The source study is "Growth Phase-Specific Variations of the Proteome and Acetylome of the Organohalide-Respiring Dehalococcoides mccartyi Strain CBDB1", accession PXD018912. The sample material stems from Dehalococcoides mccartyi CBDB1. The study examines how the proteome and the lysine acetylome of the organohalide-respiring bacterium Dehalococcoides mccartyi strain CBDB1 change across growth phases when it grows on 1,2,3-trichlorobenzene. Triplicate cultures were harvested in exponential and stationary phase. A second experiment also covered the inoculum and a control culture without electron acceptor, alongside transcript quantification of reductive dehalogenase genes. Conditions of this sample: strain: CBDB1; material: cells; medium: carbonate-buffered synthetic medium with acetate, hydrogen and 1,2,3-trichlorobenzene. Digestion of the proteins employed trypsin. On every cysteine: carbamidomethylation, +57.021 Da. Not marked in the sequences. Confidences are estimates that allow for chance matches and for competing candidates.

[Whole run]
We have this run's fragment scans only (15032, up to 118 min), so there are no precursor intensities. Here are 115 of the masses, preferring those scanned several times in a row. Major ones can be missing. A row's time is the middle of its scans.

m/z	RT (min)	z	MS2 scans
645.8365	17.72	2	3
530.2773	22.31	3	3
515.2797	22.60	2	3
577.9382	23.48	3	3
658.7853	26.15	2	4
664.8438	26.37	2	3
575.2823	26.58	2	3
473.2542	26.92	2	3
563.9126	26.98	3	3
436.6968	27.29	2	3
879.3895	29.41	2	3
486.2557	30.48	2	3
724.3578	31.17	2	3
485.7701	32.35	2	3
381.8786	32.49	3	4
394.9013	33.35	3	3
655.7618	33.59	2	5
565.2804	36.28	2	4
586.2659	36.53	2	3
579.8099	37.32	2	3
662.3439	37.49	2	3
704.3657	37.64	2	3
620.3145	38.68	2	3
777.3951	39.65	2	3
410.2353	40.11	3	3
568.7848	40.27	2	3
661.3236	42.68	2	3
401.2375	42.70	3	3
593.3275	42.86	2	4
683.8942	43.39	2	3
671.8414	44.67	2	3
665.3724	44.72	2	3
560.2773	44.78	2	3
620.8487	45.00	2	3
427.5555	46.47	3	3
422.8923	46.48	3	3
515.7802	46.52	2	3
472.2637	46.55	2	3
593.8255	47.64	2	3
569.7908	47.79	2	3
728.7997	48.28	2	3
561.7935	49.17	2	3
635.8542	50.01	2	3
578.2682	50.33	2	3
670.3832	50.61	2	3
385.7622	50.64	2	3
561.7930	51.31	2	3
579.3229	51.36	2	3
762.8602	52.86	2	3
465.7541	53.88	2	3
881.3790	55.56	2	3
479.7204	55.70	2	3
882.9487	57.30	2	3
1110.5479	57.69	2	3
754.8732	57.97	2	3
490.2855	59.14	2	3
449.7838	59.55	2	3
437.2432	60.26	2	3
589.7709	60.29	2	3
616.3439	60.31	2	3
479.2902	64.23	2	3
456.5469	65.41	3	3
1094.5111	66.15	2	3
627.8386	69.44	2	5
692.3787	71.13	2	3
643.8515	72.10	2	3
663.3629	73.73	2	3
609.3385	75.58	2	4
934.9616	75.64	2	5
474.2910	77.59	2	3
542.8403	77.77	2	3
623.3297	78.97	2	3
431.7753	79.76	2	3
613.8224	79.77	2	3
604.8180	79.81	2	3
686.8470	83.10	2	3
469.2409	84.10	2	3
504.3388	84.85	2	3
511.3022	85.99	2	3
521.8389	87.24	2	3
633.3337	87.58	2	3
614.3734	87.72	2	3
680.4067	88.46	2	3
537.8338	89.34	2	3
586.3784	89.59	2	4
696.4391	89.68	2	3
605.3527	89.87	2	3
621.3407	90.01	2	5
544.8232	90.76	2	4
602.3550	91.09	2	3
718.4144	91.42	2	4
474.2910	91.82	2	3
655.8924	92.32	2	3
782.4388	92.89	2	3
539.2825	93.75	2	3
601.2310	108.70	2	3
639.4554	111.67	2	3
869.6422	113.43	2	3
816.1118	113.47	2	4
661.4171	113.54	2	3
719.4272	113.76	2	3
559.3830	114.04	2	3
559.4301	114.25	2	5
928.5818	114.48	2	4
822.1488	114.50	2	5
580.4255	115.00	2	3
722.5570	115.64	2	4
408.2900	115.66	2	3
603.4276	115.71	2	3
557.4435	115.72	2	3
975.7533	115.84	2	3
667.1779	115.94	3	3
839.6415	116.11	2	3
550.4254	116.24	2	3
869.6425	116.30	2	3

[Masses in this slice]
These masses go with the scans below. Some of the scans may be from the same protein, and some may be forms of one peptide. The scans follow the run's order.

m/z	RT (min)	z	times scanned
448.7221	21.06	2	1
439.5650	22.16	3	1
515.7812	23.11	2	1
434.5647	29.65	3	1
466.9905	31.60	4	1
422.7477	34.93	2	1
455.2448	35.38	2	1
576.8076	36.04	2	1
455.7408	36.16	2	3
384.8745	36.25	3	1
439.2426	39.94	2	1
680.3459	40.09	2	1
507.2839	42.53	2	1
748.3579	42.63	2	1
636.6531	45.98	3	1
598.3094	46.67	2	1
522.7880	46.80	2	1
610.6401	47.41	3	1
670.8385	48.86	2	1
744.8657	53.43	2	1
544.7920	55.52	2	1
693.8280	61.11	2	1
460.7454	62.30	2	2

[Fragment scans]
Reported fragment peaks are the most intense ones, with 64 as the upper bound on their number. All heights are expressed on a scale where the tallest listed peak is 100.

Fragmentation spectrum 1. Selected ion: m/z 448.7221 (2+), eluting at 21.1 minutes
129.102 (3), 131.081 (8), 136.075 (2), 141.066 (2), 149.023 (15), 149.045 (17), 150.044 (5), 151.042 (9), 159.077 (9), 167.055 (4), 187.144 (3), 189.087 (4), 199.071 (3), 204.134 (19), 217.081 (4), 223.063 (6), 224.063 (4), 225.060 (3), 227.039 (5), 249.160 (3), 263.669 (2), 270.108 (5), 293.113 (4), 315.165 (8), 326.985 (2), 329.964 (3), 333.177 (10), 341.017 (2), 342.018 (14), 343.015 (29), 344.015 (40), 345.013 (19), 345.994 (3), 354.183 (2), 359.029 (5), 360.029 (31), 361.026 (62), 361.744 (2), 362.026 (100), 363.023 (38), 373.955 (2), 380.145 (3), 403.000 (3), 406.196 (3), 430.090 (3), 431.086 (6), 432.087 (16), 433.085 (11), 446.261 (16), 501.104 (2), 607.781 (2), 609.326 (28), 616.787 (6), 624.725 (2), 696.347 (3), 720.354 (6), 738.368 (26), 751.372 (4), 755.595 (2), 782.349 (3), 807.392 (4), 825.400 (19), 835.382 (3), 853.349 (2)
Assignments: 204.134 [y2] | 333.177 [y3] | 446.261 [y4] | 609.326 [y5] | 738.368 [y6] | 825.400 [y7] | 159.077 [b2] | 129.102 [y1-H2O] | 315.165 [y3-H2O] | 720.354 [y6-H2O] | 807.392 [y7-H2O] | 141.066 [b2-H2O] | 270.108 [b3-H2O] | 131.081 [a2] | 380.145 [internal SEY] | 406.196 [internal EYL] | 136.075 [imm(Y)]
Possible sequences:
1) ASEYLEGK [almost certain, 99%]
Protein: Uncharacterized protein (cbdbA410, A0A916NUC1)

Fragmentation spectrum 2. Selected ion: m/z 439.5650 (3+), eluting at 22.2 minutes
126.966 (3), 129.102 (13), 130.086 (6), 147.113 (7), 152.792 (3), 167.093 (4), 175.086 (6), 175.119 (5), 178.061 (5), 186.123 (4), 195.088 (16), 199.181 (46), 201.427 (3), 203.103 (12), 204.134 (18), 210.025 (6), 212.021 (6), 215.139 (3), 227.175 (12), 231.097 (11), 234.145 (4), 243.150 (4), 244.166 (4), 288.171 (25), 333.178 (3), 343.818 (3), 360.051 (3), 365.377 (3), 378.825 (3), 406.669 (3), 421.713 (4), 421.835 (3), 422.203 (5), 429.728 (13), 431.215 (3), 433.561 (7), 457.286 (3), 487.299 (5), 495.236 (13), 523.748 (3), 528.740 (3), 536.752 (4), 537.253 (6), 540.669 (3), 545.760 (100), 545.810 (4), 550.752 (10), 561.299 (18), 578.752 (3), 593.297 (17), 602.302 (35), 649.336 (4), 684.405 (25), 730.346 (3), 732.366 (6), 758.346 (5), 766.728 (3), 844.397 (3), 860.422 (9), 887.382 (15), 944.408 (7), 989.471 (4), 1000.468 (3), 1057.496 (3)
Assignments: 147.113 [y1] | 204.134 [y2] | 333.178 [y3] | 167.093 [y3^2] | 732.366 [y6] | 860.422 [y7] | 989.471 [y8] | 495.236 [y8^2] | 545.760 [y9^2] | 602.302 [y10^2] | 227.175 [b2] | 129.102 [y1-H2O] | 130.086 [y1-NH3] | 186.123 [y2-H2O] | 421.713 [y7-H2O^2] | 422.203 [y7-NH3^2] | 536.752 [y9-H2O^2] | 537.253 [y9-NH3^2] | 593.297 [y10-H2O^2] | 199.181 [a2] | 433.561 [precursor-H2O^3] | 203.103 [internal TE-CO] | 215.139 [internal LT] | 231.097 [internal TE]
Possible sequences:
1) LLTEQNREEGK [almost certain, 99%]
Protein: Uncharacterized protein (cbdbA410, A0A916NUC1)

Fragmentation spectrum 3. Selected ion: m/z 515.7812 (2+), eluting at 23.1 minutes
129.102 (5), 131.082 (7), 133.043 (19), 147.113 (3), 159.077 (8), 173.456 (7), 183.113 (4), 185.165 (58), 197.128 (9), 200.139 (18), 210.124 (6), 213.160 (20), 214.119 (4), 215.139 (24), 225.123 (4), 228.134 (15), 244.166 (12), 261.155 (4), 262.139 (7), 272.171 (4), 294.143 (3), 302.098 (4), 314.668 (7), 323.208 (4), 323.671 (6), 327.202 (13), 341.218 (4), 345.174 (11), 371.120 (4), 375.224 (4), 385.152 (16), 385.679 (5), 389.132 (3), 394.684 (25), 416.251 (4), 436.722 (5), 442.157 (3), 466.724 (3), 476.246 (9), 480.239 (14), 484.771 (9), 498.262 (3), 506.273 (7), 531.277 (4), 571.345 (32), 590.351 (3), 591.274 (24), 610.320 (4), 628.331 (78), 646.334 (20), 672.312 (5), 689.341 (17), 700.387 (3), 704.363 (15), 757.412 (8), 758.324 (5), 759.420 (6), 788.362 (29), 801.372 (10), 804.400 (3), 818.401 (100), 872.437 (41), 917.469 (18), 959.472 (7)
Assignments: 147.113 [y1] | 261.155 [y2] | 476.246 [y4] | 591.274 [y5] | 704.363 [y6] | 818.401 [y7] | 917.469 [y8] | 213.160 [b2] | 327.202 [b3] | 129.102 [y1-H2O] | 801.372 [y7-NH3] | 185.165 [a2]
Possible sequences:
1) IVNIDSQNK [almost certain, 99%]
Protein: Large ribosomal subunit assembly factor BipA (typA, A0A916KNG6)

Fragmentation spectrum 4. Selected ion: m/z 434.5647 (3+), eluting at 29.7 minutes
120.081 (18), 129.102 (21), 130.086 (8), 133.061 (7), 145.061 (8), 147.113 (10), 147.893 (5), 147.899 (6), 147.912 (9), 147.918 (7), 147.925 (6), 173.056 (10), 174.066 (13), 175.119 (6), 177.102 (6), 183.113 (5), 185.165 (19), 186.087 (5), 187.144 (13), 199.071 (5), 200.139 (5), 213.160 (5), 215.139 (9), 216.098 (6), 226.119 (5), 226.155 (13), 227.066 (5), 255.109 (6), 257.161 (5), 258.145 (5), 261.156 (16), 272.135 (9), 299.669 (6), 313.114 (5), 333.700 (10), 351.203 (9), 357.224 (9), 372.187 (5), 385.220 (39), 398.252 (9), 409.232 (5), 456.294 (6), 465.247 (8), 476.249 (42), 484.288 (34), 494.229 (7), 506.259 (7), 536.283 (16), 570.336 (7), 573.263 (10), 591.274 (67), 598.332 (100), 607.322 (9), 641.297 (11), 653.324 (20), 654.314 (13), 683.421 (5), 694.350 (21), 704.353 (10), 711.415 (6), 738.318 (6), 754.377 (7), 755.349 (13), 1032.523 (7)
Compared with scan 3, this peptide measures about 271.12 Da heavier. Shared peaks include that scan's y1, y2, y4, y5 and y6. Shifted by that mass: that scan's b2 to 484.288 (b4 here), b3 to 598.332 (b5 here).
Assignments: 147.113 [y1] | 261.156 [y2] | 476.249 [y4] | 591.274 [y5] | 704.353 [y6] | 272.135 [b2] | 385.220 [b3] | 484.288 [b4] | 598.332 [b5] | 299.669 [b5^2] | 711.415 [b6] | 129.102 [y1-H2O] | 130.086 [y1-NH3] | 372.187 [y3-NH3] | 573.263 [y5-H2O] | 255.109 [b2-NH3] | 357.224 [a3] | 456.294 [a4] | 570.336 [a5] | 683.421 [a6] | 185.165 [internal IV-CO] | 213.160 [internal IV] | 216.098 [internal SQ]
Possible sequences:
1) DRIVNIDSQNK [almost certain, 99%]
Protein: Large ribosomal subunit assembly factor BipA (typA, A0A916KNG6)

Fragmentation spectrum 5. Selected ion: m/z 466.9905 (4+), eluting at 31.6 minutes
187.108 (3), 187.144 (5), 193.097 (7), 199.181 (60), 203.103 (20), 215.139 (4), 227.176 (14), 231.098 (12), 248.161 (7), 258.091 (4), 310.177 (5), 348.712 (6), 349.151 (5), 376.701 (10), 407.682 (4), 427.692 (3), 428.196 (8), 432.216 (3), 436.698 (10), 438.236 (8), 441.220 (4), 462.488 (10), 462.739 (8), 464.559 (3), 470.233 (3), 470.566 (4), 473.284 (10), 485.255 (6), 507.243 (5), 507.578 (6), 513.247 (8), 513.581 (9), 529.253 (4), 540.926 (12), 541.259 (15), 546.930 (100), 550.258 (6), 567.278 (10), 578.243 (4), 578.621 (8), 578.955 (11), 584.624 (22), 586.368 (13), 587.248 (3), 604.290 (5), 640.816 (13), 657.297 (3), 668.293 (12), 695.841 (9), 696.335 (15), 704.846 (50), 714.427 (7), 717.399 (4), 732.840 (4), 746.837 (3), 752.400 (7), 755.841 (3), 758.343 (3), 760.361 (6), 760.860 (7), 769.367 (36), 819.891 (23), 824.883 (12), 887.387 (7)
Relative to scan 2, the neutral mass is about 548.26 Da heavier. Recurring here: that scan's b2. Shifted by that mass, divided by the ion's charge: scan 2's y2 to 752.400 (y7 here), y3^2 to 441.220 (y8^2 here), y8^2 to 769.367 (y13^2 here), y9^2 to 819.891 (y14^2 here).
Assignments: 310.177 [y2] | 438.236 [y4] | 567.278 [y5] | 752.400 [y7] | 376.701 [y7^2] | 441.220 [y8^2] | 640.816 [y11^2] | 704.846 [y12^2] | 470.233 [y12^3] | 769.367 [y13^2] | 513.247 [y13^3] | 819.891 [y14^2] | 546.930 [y14^3] | 584.624 [y15^3] | 227.176 [b2] | 432.216 [y8-H2O^2] | 695.841 [y12-H2O^2] | 696.335 [y12-NH3^2] | 760.361 [y13-H2O^2] | 760.860 [y13-NH3^2] | 199.181 [a2] | 462.488 [precursor-H2O^4] | 462.739 [precursor-NH3^4] | 187.144 [internal LT-CO] | 203.103 [internal TE-CO] | 215.139 [internal LT] | 231.098 [internal TE] | 470.566 [y12^3 13C] | 513.581 [y13^3 13C]
Possible sequences:
1) LLTEQNREEGKEGAYK [almost certain, 99%]
Protein: Uncharacterized protein (cbdbA410, A0A916NUC1)

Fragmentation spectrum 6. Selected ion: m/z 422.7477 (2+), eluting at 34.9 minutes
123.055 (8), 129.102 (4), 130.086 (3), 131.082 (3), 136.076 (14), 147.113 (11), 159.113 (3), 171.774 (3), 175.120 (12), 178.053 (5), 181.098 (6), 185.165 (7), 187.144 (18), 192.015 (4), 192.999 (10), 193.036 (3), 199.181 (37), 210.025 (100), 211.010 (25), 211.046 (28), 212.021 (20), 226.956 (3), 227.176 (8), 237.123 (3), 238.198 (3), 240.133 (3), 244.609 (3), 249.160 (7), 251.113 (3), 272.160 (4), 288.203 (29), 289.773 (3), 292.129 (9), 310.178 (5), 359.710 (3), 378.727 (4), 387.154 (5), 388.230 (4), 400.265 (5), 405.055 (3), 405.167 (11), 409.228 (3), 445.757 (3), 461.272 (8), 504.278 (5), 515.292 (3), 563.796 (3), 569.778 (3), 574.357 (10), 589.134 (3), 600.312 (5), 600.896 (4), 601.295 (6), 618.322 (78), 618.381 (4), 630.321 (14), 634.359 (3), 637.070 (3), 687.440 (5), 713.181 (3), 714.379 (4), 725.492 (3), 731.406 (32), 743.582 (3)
Assignments: 175.120 [y1] | 288.203 [y2] | 504.278 [y4] | 618.322 [y5] | 731.406 [y6] | 227.176 [b2] | 600.312 [y5-H2O] | 601.295 [y5-NH3] | 714.379 [y6-NH3] | 199.181 [a2]
Possible sequences:
1) ILNTDLR [highly likely, 85%]
Protein: Large ribosomal subunit assembly factor BipA (typA, A0A916KNG6)
Probably mixed in: SALIGVTGK, charge 2, m/z 423.26; its peaks: 147.113 [y1] | 272.160 [b3] | 461.272 [y5] | 574.357 [y6] | 687.440 [y7]

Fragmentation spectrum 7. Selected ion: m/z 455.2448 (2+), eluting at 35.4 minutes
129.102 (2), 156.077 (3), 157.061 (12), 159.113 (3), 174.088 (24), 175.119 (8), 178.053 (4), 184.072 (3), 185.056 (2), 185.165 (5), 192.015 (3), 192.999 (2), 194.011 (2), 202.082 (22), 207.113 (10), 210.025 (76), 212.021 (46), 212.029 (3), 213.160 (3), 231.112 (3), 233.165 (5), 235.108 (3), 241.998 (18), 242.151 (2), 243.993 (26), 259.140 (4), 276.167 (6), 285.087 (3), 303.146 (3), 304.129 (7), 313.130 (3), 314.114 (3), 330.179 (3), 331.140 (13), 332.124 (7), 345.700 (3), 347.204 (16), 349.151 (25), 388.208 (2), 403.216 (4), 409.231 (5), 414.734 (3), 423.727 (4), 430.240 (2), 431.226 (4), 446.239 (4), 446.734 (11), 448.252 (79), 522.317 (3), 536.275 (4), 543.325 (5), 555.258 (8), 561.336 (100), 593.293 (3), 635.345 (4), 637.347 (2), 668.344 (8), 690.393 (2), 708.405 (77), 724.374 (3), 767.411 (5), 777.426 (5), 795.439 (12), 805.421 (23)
Assignments: 175.119 [y1] | 276.167 [y2] | 347.204 [y3] | 448.252 [y4] | 561.336 [y5] | 708.405 [y6] | 795.439 [y7] | 202.082 [b2] | 349.151 [b3] | 259.140 [y2-NH3] | 330.179 [y3-NH3] | 430.240 [y4-H2O] | 431.226 [y4-NH3] | 543.325 [y5-H2O] | 690.393 [y6-H2O] | 345.700 [y6-H2O^2] | 777.426 [y7-H2O] | 184.072 [b2-H2O] | 185.056 [b2-NH3] | 331.140 [b3-H2O] | 332.124 [b3-NH3] | 174.088 [a2] | 446.239 [precursor-H2O^2] | 446.734 [precursor-NH3^2] | 207.113 [internal SF-CO] | 235.108 [internal SF]
Possible sequences:
1) NSFLTATR [almost certain, 99%]
Protein: Large ribosomal subunit assembly factor BipA (typA, A0A916KNG6)

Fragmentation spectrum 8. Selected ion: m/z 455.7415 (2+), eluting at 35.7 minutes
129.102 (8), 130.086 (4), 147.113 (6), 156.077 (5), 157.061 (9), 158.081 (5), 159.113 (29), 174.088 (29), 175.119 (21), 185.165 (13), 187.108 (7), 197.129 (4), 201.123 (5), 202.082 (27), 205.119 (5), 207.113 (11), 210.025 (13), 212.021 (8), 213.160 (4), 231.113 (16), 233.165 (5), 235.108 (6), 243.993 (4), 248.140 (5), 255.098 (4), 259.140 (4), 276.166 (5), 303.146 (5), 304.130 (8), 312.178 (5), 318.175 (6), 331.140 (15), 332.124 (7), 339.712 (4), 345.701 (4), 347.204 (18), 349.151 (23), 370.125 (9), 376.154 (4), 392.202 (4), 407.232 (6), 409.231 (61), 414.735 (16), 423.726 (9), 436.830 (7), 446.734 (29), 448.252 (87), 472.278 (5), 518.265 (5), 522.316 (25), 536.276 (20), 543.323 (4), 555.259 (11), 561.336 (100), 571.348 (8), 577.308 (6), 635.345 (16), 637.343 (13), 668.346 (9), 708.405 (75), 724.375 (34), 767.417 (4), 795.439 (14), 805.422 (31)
Assignments: 175.119 [y1] | 276.166 [y2] | 347.204 [y3] | 448.252 [y4] | 561.336 [y5] | 708.405 [y6] | 795.439 [y7] | 202.082 [b2] | 349.151 [b3] | 259.140 [y2-NH3] | 543.323 [y5-H2O] | 345.701 [y6-H2O^2] | 331.140 [b3-H2O] | 332.124 [b3-NH3] | 174.088 [a2] | 446.734 [precursor-NH3^2] | 207.113 [internal SF-CO] | 235.108 [internal SF]
Possible sequences:
1) NSFLTATR as its M+1 isotope [highly likely, 90%]
Protein: Large ribosomal subunit assembly factor BipA (typA, A0A916KNG6)

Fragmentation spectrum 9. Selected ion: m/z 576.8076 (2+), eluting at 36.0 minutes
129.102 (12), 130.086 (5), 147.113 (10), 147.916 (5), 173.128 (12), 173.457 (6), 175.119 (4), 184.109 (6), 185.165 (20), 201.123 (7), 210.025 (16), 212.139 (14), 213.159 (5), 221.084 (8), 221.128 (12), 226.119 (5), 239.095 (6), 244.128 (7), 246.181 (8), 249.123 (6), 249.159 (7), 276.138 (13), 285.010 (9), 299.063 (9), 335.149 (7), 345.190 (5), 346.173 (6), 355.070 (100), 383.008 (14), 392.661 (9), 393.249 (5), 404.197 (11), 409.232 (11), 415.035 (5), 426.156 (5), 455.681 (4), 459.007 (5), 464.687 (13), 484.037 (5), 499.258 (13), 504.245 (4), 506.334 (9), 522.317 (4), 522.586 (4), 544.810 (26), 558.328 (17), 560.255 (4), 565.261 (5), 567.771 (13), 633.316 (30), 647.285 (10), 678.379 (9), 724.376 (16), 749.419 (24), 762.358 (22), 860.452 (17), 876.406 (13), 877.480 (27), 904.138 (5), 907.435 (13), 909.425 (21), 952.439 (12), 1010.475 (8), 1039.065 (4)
Assignments: 147.113 [y1] | 246.181 [y2] | 393.249 [y3] | 506.334 [y4] | 678.379 [y6] | 749.419 [y7] | 877.480 [y8] | 276.138 [b2] | 404.197 [b3] | 647.285 [b6] | 907.435 [b8] | 129.102 [y1-H2O] | 130.086 [y1-NH3] | 860.452 [y8-NH3] | 212.139 [b2-CH4SO] | 544.810 [precursor-CH4SO^2]
Possible sequences:
1) M[Oxidation]KQAGDLFVK [almost certain, 99%]
Protein: Uncharacterized protein (cbdbA410, A0A916NUC1)

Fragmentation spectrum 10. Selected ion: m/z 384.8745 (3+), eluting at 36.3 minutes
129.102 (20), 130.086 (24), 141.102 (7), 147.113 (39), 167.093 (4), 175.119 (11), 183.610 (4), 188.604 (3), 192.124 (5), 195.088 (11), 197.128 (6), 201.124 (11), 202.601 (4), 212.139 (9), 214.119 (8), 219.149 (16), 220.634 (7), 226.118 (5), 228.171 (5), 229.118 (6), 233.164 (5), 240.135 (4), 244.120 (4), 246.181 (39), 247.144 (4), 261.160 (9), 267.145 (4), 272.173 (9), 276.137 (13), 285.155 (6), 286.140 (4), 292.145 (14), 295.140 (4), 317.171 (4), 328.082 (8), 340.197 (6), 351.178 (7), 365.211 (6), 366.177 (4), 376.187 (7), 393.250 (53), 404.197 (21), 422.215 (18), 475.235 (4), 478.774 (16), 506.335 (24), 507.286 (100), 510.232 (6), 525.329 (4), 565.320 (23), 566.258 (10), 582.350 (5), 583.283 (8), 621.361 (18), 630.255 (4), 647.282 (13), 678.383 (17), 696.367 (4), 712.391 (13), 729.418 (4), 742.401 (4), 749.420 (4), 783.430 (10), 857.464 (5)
The same neutral mass as scan 9, in a different charge state and at about the same time. Shared peaks include that scan's b3, b6, y1, y2, y3, y4, y6 and y7.
Assignments: 147.113 [y1] | 246.181 [y2] | 393.250 [y3] | 197.128 [y3^2] | 506.335 [y4] | 621.361 [y5] | 678.383 [y6] | 749.420 [y7] | 276.137 [b2] | 404.197 [b3] | 202.601 [b3^2] | 475.235 [b4] | 647.282 [b6] | 129.102 [y1-H2O] | 130.086 [y1-NH3] | 228.171 [y2-H2O] | 212.139 [b2-CH4SO] | 340.197 [b3-CH4SO] | 229.118 [b4-H2O^2] | 583.283 [b6-CH4SO] | 630.255 [b6-NH3] | 696.367 [b7-CH4SO] | 286.140 [internal GDL] | 376.187 [internal DLF]
Possible sequences:
1) M[Oxidation]KQAGDLFVK [almost certain, 99%]
Protein: Uncharacterized protein (cbdbA410, A0A916NUC1)

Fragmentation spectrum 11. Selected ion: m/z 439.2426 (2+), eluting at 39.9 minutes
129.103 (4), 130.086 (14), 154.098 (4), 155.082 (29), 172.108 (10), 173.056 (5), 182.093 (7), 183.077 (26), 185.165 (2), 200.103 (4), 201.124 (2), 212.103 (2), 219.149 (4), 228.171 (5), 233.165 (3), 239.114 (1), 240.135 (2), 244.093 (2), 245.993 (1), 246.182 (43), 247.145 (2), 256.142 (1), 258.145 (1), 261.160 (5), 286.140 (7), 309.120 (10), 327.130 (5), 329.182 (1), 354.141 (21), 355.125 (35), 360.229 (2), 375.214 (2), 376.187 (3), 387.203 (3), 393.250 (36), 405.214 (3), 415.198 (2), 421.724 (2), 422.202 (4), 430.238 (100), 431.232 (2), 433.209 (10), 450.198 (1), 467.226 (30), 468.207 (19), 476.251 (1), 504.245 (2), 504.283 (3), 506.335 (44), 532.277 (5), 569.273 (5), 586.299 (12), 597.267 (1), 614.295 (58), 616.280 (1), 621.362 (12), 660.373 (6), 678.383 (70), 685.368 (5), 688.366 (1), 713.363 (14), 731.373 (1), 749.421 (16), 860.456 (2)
Compared with scan 9, this peptide measures about 275.13 Da lighter. Shared peaks include scan 9's y2, y3, y4, y6 and y7.
Assignments: 246.182 [y2] | 393.250 [y3] | 506.335 [y4] | 621.362 [y5] | 678.383 [y6] | 749.421 [y7] | 375.214 [y7^2] | 200.103 [b2] | 731.373 [b7] | 129.103 [y1-H2O] | 130.086 [y1-NH3] | 228.171 [y2-H2O] | 660.373 [y6-H2O] | 182.093 [b2-H2O] | 183.077 [b2-NH3] | 239.114 [b3-H2O] | 354.141 [b4-H2O] | 355.125 [b4-NH3] | 467.226 [b5-H2O] | 468.207 [b5-NH3] | 614.295 [b6-H2O] | 713.363 [b7-H2O] | 172.108 [a2] | 430.238 [precursor-H2O^2] | 173.056 [internal GD] | 219.149 [internal FV-CO] | 233.165 [internal LF-CO] | 244.093 [internal AGD] | 247.145 [internal FV] | 261.160 [internal LF] | 286.140 [internal GDL] | 360.229 [internal LFV] | 376.187 [internal DLF] | 433.209 [internal GDLF]
Possible sequences:
1) QAGDLFVK [almost certain, 99%]
Protein: Uncharacterized protein (cbdbA410, A0A916NUC1)

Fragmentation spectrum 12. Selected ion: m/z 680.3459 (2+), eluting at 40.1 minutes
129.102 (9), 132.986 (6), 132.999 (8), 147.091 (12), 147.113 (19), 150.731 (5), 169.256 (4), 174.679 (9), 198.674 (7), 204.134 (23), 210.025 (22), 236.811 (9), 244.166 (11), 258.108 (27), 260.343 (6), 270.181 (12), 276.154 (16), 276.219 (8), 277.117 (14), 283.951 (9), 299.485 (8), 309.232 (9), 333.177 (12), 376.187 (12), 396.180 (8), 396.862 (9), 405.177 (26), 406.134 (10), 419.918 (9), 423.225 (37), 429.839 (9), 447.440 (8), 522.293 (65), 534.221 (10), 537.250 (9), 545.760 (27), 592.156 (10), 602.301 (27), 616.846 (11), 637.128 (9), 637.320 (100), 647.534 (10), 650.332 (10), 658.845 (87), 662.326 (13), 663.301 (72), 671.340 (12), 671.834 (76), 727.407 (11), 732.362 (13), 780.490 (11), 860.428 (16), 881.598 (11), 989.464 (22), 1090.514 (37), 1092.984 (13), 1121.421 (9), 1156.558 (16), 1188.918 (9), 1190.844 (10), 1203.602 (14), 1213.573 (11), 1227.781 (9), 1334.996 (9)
Compared with scan 2, the neutral mass is about 43.00 Da heavier. Shared peaks include that scan's y1, y2, y3, y6, y7, y8, y9^2 and y10^2. Shifted by that mass: that scan's b2 to 270.181.
Assignments: 147.113 [y1] | 204.134 [y2] | 333.177 [y3] | 732.362 [y6] | 860.428 [y7] | 989.464 [y8] | 1090.514 [y9] | 545.760 [y9^2] | 1203.602 [y10] | 602.301 [y10^2] | 270.181 [b2] | 1156.558 [b9] | 1213.573 [b10] | 537.250 [y9-NH3^2] | 129.102 [a1] | 671.340 [precursor-H2O^2] | 671.834 [precursor-NH3^2]
Possible sequences:
1) [Carbamyl]-LLTEQNREEGK [more likely than not, 80%]
Protein: Uncharacterized protein (cbdbA410, A0A916NUC1), if the peptide is right

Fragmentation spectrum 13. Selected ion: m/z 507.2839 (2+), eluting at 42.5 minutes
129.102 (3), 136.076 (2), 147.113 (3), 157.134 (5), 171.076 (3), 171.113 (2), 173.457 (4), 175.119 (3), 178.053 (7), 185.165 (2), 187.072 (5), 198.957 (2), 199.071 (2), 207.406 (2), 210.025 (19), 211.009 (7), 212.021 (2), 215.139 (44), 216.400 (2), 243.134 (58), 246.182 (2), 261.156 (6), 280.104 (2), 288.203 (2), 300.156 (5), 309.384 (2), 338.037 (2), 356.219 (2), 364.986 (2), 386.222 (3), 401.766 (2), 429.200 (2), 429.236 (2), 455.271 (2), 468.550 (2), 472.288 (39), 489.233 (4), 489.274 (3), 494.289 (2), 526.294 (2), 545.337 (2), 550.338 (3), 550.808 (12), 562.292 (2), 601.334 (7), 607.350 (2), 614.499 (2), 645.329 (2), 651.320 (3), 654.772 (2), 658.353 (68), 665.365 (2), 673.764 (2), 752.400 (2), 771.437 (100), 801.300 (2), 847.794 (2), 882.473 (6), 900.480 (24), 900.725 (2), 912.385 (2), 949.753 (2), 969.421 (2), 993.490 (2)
Assignments: 175.119 [y1] | 472.288 [y4] | 601.334 [y5] | 658.353 [y6] | 771.437 [y7] | 386.222 [y7^2] | 900.480 [y8] | 243.134 [b2] | 356.219 [b3] | 882.473 [y8-H2O] | 215.139 [a2] | 171.113 [internal IG] | 187.072 [internal GE] | 300.156 [internal EIG] | 429.200 [internal EIGE]
Possible sequences:
1) IEIGEPTVR [almost certain, 99%]
Protein: Large ribosomal subunit assembly factor BipA (typA, A0A916KNG6)

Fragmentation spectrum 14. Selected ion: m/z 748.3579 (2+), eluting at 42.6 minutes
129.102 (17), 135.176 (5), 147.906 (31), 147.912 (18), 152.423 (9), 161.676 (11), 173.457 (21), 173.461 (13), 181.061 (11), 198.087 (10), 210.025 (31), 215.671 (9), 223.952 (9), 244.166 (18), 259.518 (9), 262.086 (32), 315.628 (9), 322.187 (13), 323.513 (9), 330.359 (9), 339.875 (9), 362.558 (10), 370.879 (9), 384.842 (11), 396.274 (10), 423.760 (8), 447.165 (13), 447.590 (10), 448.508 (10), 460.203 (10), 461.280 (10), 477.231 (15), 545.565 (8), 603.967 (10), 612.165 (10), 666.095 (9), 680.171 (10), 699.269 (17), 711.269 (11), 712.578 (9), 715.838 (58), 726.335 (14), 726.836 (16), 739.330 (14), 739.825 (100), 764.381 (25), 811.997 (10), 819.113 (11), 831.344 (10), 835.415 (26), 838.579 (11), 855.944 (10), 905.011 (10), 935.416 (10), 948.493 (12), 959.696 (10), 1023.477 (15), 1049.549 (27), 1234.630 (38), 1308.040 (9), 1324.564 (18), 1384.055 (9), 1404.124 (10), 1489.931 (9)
Assignments: 477.231 [y4] | 764.381 [y7] | 835.415 [y8] | 948.493 [y9] | 1049.549 [y10] | 1234.630 [y12] | 262.086 [b2] | 447.165 [b4] | 460.203 [y4-NH3] | 198.087 [b2-CH4SO]
Possible sequences:
1) NM[Oxidation]GQTLASSLKENS [highly likely, 90%]
Protein: NADPH-dependent FMN reductase (cbdbA1172, A0A916KMV9)

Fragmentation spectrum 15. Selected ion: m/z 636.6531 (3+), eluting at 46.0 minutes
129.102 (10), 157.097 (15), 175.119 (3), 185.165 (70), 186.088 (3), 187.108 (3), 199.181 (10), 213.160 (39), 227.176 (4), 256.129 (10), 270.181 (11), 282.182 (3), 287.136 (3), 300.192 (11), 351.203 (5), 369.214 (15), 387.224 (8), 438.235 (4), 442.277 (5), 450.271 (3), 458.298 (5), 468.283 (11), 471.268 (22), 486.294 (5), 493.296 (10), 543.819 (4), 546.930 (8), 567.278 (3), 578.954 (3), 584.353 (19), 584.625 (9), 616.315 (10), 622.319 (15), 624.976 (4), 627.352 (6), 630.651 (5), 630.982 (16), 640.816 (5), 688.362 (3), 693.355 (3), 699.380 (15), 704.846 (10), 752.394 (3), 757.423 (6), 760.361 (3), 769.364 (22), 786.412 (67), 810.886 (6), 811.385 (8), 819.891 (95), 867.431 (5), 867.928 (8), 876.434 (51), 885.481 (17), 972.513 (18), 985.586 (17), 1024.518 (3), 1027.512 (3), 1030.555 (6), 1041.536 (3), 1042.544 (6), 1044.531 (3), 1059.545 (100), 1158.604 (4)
Against scan 5, the neutral mass is about 43.00 Da heavier. Shared peaks include scan 5's y5, y7, y11^2, y12^2, y13^2, y14^2, y14^3 and y15^3. Moved by the same mass: that scan's b2 to 270.181.
Assignments: 438.235 [y4] | 567.278 [y5] | 752.394 [y7] | 640.816 [y11^2] | 704.846 [y12^2] | 769.364 [y13^2] | 819.891 [y14^2] | 546.930 [y14^3] | 876.434 [y15^2] | 584.625 [y15^3] | 157.097 [b1] | 270.181 [b2] | 1027.512 [b8] | 760.361 [y13-H2O^2] | 810.886 [y14-H2O^2] | 811.385 [y14-NH3^2] | 867.431 [y15-H2O^2] | 129.102 [a1] | 630.651 [precursor-H2O^3] | 630.982 [precursor-NH3^3] | 867.928 [y15-H2O^2 13C]
Possible sequences:
1) [Carbamyl]-LLTEQNREEGKEGAYK [highly likely, 85%]
Protein: Uncharacterized protein (cbdbA410, A0A916NUC1)

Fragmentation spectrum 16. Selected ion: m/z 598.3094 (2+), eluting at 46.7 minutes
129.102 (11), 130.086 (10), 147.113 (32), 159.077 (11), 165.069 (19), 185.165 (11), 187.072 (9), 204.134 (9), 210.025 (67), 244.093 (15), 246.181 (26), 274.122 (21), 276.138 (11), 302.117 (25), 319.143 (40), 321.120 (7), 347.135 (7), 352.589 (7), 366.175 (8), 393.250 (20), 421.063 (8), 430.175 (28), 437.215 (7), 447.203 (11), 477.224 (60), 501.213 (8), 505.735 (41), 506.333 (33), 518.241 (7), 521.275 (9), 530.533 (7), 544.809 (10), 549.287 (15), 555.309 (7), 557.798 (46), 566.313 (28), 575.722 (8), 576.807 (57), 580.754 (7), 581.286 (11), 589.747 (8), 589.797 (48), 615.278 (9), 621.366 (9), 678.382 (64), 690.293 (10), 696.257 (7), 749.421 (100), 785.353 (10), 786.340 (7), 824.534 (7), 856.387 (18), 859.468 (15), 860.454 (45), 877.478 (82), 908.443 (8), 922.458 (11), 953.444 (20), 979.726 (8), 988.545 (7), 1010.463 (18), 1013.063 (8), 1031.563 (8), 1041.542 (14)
Relative to scan 10, this peptide measures about 43.00 Da heavier. Recurring here: that scan's y1, y2, y3, y4, y5, y6 and y7. Moved by the same mass: scan 10's b2 to 319.143, b3 to 447.203, b4 to 518.241, b6 to 690.293.
Assignments: 147.113 [y1] | 246.181 [y2] | 393.250 [y3] | 506.333 [y4] | 621.366 [y5] | 678.382 [y6] | 749.421 [y7] | 877.478 [y8] | 319.143 [b2] | 447.203 [b3] | 518.241 [b4] | 690.293 [b6] | 129.102 [y1-H2O] | 130.086 [y1-NH3] | 859.468 [y8-H2O] | 860.454 [y8-NH3] | 1031.563 [y9-NH3] | 302.117 [b2-NH3] | 430.175 [b3-NH3] | 501.213 [b4-NH3] | 786.340 [b7-NH3] | 566.313 [precursor-CH4SO^2] | 589.797 [precursor-NH3^2] | 244.093 [internal AGD]
Possible sequences:
1) M[Oxidation]K[Carbamyl]QAGDLFVK [more likely than not, 75%]
2) [Carbamyl]-M[Oxidation]KQAGDLFVK [less likely, 15%]
Localization is not certain.
Protein: Uncharacterized protein (cbdbA410, A0A916NUC1)

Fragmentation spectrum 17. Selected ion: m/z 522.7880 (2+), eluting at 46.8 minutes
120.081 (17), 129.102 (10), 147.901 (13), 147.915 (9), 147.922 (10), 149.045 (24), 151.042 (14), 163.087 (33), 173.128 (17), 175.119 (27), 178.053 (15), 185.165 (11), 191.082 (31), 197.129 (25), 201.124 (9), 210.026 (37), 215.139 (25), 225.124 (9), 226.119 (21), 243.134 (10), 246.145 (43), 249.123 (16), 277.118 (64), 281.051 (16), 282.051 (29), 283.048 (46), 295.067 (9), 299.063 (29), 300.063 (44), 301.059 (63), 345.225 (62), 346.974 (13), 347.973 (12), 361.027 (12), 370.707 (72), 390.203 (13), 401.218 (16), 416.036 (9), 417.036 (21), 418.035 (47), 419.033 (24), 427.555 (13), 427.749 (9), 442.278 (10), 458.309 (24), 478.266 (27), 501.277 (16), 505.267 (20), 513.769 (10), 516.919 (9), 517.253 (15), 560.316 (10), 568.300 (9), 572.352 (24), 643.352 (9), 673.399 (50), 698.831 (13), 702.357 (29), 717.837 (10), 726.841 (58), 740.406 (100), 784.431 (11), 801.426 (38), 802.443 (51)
Assignments: 175.119 [y1] | 345.225 [y3] | 458.309 [y4] | 572.352 [y5] | 673.399 [y6] | 802.443 [y7] | 243.134 [b2] | 784.431 [y7-H2O] | 225.124 [b2-H2O] | 215.139 [a2]
Possible sequences:
1) ELETNIGLR [almost certain, 98%]
Protein: Large ribosomal subunit assembly factor BipA (typA, A0A916KNG6)

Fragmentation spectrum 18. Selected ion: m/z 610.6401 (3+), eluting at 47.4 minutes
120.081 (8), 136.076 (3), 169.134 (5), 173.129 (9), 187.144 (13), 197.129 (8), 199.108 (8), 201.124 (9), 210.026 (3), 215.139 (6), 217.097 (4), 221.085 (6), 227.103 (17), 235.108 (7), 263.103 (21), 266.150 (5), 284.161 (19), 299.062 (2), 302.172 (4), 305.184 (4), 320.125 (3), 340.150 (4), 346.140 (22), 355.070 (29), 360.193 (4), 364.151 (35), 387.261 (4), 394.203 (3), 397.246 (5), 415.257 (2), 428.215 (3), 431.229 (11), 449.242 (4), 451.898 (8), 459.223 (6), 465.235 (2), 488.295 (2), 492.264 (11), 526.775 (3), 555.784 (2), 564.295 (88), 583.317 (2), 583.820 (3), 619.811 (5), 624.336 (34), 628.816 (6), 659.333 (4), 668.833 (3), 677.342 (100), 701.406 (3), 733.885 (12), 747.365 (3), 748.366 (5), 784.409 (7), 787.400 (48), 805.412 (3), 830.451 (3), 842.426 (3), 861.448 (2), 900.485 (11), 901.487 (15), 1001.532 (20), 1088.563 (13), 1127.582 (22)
Assignments: 488.295 [y4] | 701.406 [y6] | 830.451 [y7] | 901.487 [y8] | 1127.582 [y10] | 564.295 [y10^2] | 628.816 [y11^2] | 677.342 [y12^2] | 733.885 [y13^2] | 784.409 [y14^2] | 263.103 [b2] | 364.151 [b3] | 555.784 [y10-NH3^2] | 619.811 [y11-H2O^2] | 668.833 [y12-NH3^2] | 346.140 [b3-H2O] | 459.223 [b4-H2O] | 235.108 [a2] | 187.144 [internal TL-CO] | 197.129 [internal TL-H2O] | 199.108 [internal PE-CO] | 215.139 [internal TL] | 227.103 [internal PE] | 120.081 [imm(F)]
Possible sequences:
1) FDTLPEPEAENVKNAR [almost certain, 99%]
Protein: Uncharacterized protein (cbdbA410, A0A916NUC1)

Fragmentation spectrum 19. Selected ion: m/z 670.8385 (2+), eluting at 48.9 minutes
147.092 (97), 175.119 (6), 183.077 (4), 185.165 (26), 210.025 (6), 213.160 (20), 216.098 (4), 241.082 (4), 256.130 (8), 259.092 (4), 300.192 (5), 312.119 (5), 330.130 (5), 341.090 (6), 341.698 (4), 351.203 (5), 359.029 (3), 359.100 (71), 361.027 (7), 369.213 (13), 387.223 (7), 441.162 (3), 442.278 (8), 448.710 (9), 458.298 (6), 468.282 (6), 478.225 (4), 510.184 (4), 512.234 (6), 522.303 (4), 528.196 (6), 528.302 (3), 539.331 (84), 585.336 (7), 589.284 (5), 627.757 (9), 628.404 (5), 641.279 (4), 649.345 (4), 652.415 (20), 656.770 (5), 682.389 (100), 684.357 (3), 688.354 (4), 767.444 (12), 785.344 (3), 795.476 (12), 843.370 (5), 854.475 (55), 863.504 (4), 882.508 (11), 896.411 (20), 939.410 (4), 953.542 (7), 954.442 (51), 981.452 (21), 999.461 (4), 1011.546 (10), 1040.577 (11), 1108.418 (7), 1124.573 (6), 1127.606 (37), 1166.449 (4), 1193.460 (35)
Assignments: 175.119 [y1] | 585.336 [y5] | 682.389 [y6] | 341.698 [y6^2] | 795.476 [y7] | 882.508 [y8] | 1011.546 [y9] | 330.130 [b3] | 183.077 [b2-H2O] | 312.119 [b3-H2O] | 441.162 [b4-H2O] | 528.196 [b5-H2O] | 641.279 [b6-H2O]
Possible sequences:
1) EAEESLPPALER [almost certain, 98%]
Protein: Uncharacterized protein (cbdbA410, A0A916NUC1)

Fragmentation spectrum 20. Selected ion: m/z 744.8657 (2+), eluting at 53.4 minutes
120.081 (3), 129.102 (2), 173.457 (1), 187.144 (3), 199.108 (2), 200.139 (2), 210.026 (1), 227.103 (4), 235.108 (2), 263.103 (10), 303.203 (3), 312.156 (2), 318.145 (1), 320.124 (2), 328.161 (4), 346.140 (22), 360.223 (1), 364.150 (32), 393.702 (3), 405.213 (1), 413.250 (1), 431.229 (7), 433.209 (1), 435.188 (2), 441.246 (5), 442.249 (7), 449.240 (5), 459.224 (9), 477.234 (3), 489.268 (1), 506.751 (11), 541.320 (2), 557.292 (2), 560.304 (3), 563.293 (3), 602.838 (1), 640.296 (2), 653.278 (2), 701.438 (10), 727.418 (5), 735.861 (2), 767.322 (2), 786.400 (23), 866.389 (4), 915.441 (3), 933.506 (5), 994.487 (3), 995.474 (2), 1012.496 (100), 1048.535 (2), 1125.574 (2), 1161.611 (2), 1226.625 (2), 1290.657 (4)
Relative to scan 18, this peptide measures about 341.18 Da lighter. The peaks in common include that scan's b2 and b3. Shifted by that mass, divided by the ion's charge: scan 18's y6 to 360.223 (y3 here), y7 to 489.268 (y4 here), y8 to 560.304 (y5 here), y10 to 786.400 (y7 here), y10^2 to 393.702 (y7^2 here).
Assignments: 360.223 [y3] | 489.268 [y4] | 560.304 [y5] | 786.400 [y7] | 393.702 [y7^2] | 915.441 [y8] | 1012.496 [y9] | 506.751 [y9^2] | 1125.574 [y10] | 563.293 [y10^2] | 1226.625 [y11] | 263.103 [b2] | 364.150 [b3] | 477.234 [b4] | 129.102 [y1-H2O] | 994.487 [y9-H2O] | 995.474 [y9-NH3] | 346.140 [b3-H2O] | 459.224 [b4-H2O] | 235.108 [a2] | 449.240 [a4] | 735.861 [precursor-H2O^2] | 199.108 [internal PE-CO] | 227.103 [internal PE] | 640.296 [internal PEAENV] | 653.278 [internal PEPEAE] | 120.081 [imm(F)]
Possible sequences:
1) FDTLPEPEAENVK [almost certain, 99%]
Protein: Uncharacterized protein (cbdbA410, A0A916NUC1)
Probably mixed in: AKEIDPYNVIAEK, charge 2, m/z 745.40; its peaks: 200.139 [b2] | 557.292 [b5] | 933.506 [y8] | 1048.535 [y9] | 1161.611 [y10] | 1290.657 [y11]

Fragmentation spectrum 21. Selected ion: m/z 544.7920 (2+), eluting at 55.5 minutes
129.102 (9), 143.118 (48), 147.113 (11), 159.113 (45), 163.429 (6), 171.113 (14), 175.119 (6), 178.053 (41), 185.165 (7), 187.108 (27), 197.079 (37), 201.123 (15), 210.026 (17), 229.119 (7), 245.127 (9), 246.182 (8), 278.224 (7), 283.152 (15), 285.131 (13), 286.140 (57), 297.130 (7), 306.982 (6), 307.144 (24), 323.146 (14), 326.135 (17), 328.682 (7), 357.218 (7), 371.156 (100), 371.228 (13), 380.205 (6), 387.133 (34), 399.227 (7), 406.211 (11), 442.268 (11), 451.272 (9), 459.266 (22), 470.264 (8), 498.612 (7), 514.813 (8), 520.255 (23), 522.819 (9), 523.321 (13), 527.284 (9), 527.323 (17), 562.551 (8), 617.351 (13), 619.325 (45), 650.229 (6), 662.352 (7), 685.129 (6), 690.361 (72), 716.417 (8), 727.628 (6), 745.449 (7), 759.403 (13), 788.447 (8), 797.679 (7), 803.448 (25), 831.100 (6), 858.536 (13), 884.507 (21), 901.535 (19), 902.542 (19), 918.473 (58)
Assignments: 147.113 [y1] | 307.144 [y2] | 406.211 [y3] | 520.255 [y4] | 619.325 [y5] | 690.361 [y6] | 803.448 [y7] | 918.473 [y8] | 171.113 [b2] | 286.140 [b3] | 399.227 [b4] | 470.264 [b5] | 129.102 [y1-H2O] | 143.118 [a2] | 371.228 [a4] | 442.268 [a5]
Possible sequences:
1) GLDLAVNVCK [almost certain, 99%]
Protein: Large ribosomal subunit assembly factor BipA (typA, A0A916KNG6)

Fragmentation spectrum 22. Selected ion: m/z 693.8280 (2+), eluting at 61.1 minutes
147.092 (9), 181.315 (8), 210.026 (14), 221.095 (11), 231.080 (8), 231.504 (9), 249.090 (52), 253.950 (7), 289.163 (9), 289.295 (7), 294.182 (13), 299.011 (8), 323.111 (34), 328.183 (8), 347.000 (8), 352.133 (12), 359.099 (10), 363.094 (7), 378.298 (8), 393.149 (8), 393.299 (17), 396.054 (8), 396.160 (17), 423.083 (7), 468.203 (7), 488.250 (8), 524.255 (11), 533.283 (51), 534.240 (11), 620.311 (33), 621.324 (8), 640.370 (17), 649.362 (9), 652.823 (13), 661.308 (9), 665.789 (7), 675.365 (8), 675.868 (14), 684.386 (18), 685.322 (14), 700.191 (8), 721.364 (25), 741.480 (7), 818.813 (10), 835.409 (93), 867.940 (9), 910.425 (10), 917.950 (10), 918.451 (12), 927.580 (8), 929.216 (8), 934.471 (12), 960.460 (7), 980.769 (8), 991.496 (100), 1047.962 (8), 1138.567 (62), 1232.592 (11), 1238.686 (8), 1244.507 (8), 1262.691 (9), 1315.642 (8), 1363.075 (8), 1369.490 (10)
Assignments: 289.163 [y3] | 533.283 [y5] | 620.311 [y6] | 721.364 [y7] | 835.409 [y8] | 934.471 [y9] | 991.496 [y10] | 1138.567 [y11] | 249.090 [b2] | 396.160 [b3] | 231.080 [b2-H2O] | 488.250 [b5-CH4SO] | 534.240 [b5-H2O] | 221.095 [a2] | 685.322 [precursor-NH3^2]
Possible sequences:
1) M[Oxidation]TFGVNTSPFGGR [almost certain, 99%]
Protein: Large ribosomal subunit assembly factor BipA (typA, A0A916KNG6)

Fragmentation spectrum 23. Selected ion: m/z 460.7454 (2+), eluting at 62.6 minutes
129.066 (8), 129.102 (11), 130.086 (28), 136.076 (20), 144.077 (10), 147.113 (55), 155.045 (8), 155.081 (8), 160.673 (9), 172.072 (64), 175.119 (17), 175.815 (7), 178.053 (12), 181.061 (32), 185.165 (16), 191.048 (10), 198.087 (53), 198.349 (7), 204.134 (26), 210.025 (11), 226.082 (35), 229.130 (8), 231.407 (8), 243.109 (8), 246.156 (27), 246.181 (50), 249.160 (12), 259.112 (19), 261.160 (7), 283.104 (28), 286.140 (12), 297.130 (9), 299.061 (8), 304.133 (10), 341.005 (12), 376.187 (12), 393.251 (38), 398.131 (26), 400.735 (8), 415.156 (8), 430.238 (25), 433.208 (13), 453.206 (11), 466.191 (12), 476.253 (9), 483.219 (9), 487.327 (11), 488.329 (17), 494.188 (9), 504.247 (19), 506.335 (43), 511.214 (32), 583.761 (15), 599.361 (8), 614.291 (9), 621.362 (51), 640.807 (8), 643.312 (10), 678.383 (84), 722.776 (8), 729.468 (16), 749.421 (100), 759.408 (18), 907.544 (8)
Relative to scan 11, this peptide measures about 43.01 Da heavier. The peaks in common include scan 11's y2, y3, y4, y5, y6 and y7. Shifted by that mass: that scan's b2 to 243.109.
Assignments: 147.113 [y1] | 246.181 [y2] | 393.251 [y3] | 506.335 [y4] | 621.362 [y5] | 678.383 [y6] | 749.421 [y7] | 172.072 [b1] | 243.109 [b2] | 415.156 [b4] | 129.102 [y1-H2O] | 130.086 [y1-NH3] | 226.082 [b2-NH3] | 283.104 [b3-NH3] | 398.131 [b4-NH3] | 511.214 [b5-NH3] | 144.077 [a1] | 129.066 [internal AG] | 261.160 [internal LF] | 286.140 [internal GDL] | 376.187 [internal DLF] | 433.208 [internal GDLF]
Possible sequences:
1) [Carbamyl]-QAGDLFVK [more likely than not, 65%]
Protein: Uncharacterized protein (cbdbA410, A0A916NUC1), if the peptide is right

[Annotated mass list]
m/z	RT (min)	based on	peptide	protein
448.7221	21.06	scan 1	ASEYLEGK	cbdbA410
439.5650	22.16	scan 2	LLTEQNREEGK	cbdbA410
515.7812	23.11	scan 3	IVNIDSQNK	typA
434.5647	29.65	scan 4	DRIVNIDSQNK	typA
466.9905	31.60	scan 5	LLTEQNREEGKEGAYK	cbdbA410
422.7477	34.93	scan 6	ILNTDLR	typA
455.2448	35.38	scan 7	NSFLTATR	typA
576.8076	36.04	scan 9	M[Oxidation]KQAGDLFVK	cbdbA410
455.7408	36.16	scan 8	NSFLTATR as its M+1 isotope	typA
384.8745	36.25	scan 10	M[Oxidation]KQAGDLFVK	cbdbA410
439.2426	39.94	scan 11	QAGDLFVK	cbdbA410
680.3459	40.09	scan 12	[Carbamyl]-LLTEQNREEGK (uncertain)	cbdbA410, if the peptide is right
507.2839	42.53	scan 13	IEIGEPTVR	typA
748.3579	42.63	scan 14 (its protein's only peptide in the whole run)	NM[Oxidation]GQTLASSLKENS	NADPH-dependent FMN reductase (A0A916KMV9) (rests on one peptide)
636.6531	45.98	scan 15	[Carbamyl]-LLTEQNREEGKEGAYK	cbdbA410
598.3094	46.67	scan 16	M[Oxidation]K[Carbamyl]QAGDLFVK (site uncertain)	cbdbA410
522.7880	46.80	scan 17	ELETNIGLR	typA
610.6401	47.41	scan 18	FDTLPEPEAENVKNAR	cbdbA410
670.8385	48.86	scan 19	EAEESLPPALER	cbdbA410
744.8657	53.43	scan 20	FDTLPEPEAENVK	cbdbA410
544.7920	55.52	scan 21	GLDLAVNVCK	typA
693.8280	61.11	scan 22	M[Oxidation]TFGVNTSPFGGR	typA
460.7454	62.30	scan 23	[Carbamyl]-QAGDLFVK (uncertain)	cbdbA410, if the peptide is right

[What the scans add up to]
- Scans 1, 2, 5, 9, 10, 11, 15, 16, 18, 19 and 20: 8 peptides of Uncharacterized protein (cbdbA410, A0A916NUC1). These scans cover residues 43-70 and 90-123 of its 123 residues. Scans 12 and 23 may belong here too.
- Scans 3, 4, 6, 7, 8, 13, 17, 21 and 22: 8 peptides of Large ribosomal subunit assembly factor BipA (typA, A0A916KNG6). These scans cover residues 238-248, 303-324, 341-349, 456-463, 532-541 and 593-599 of its 609 residues.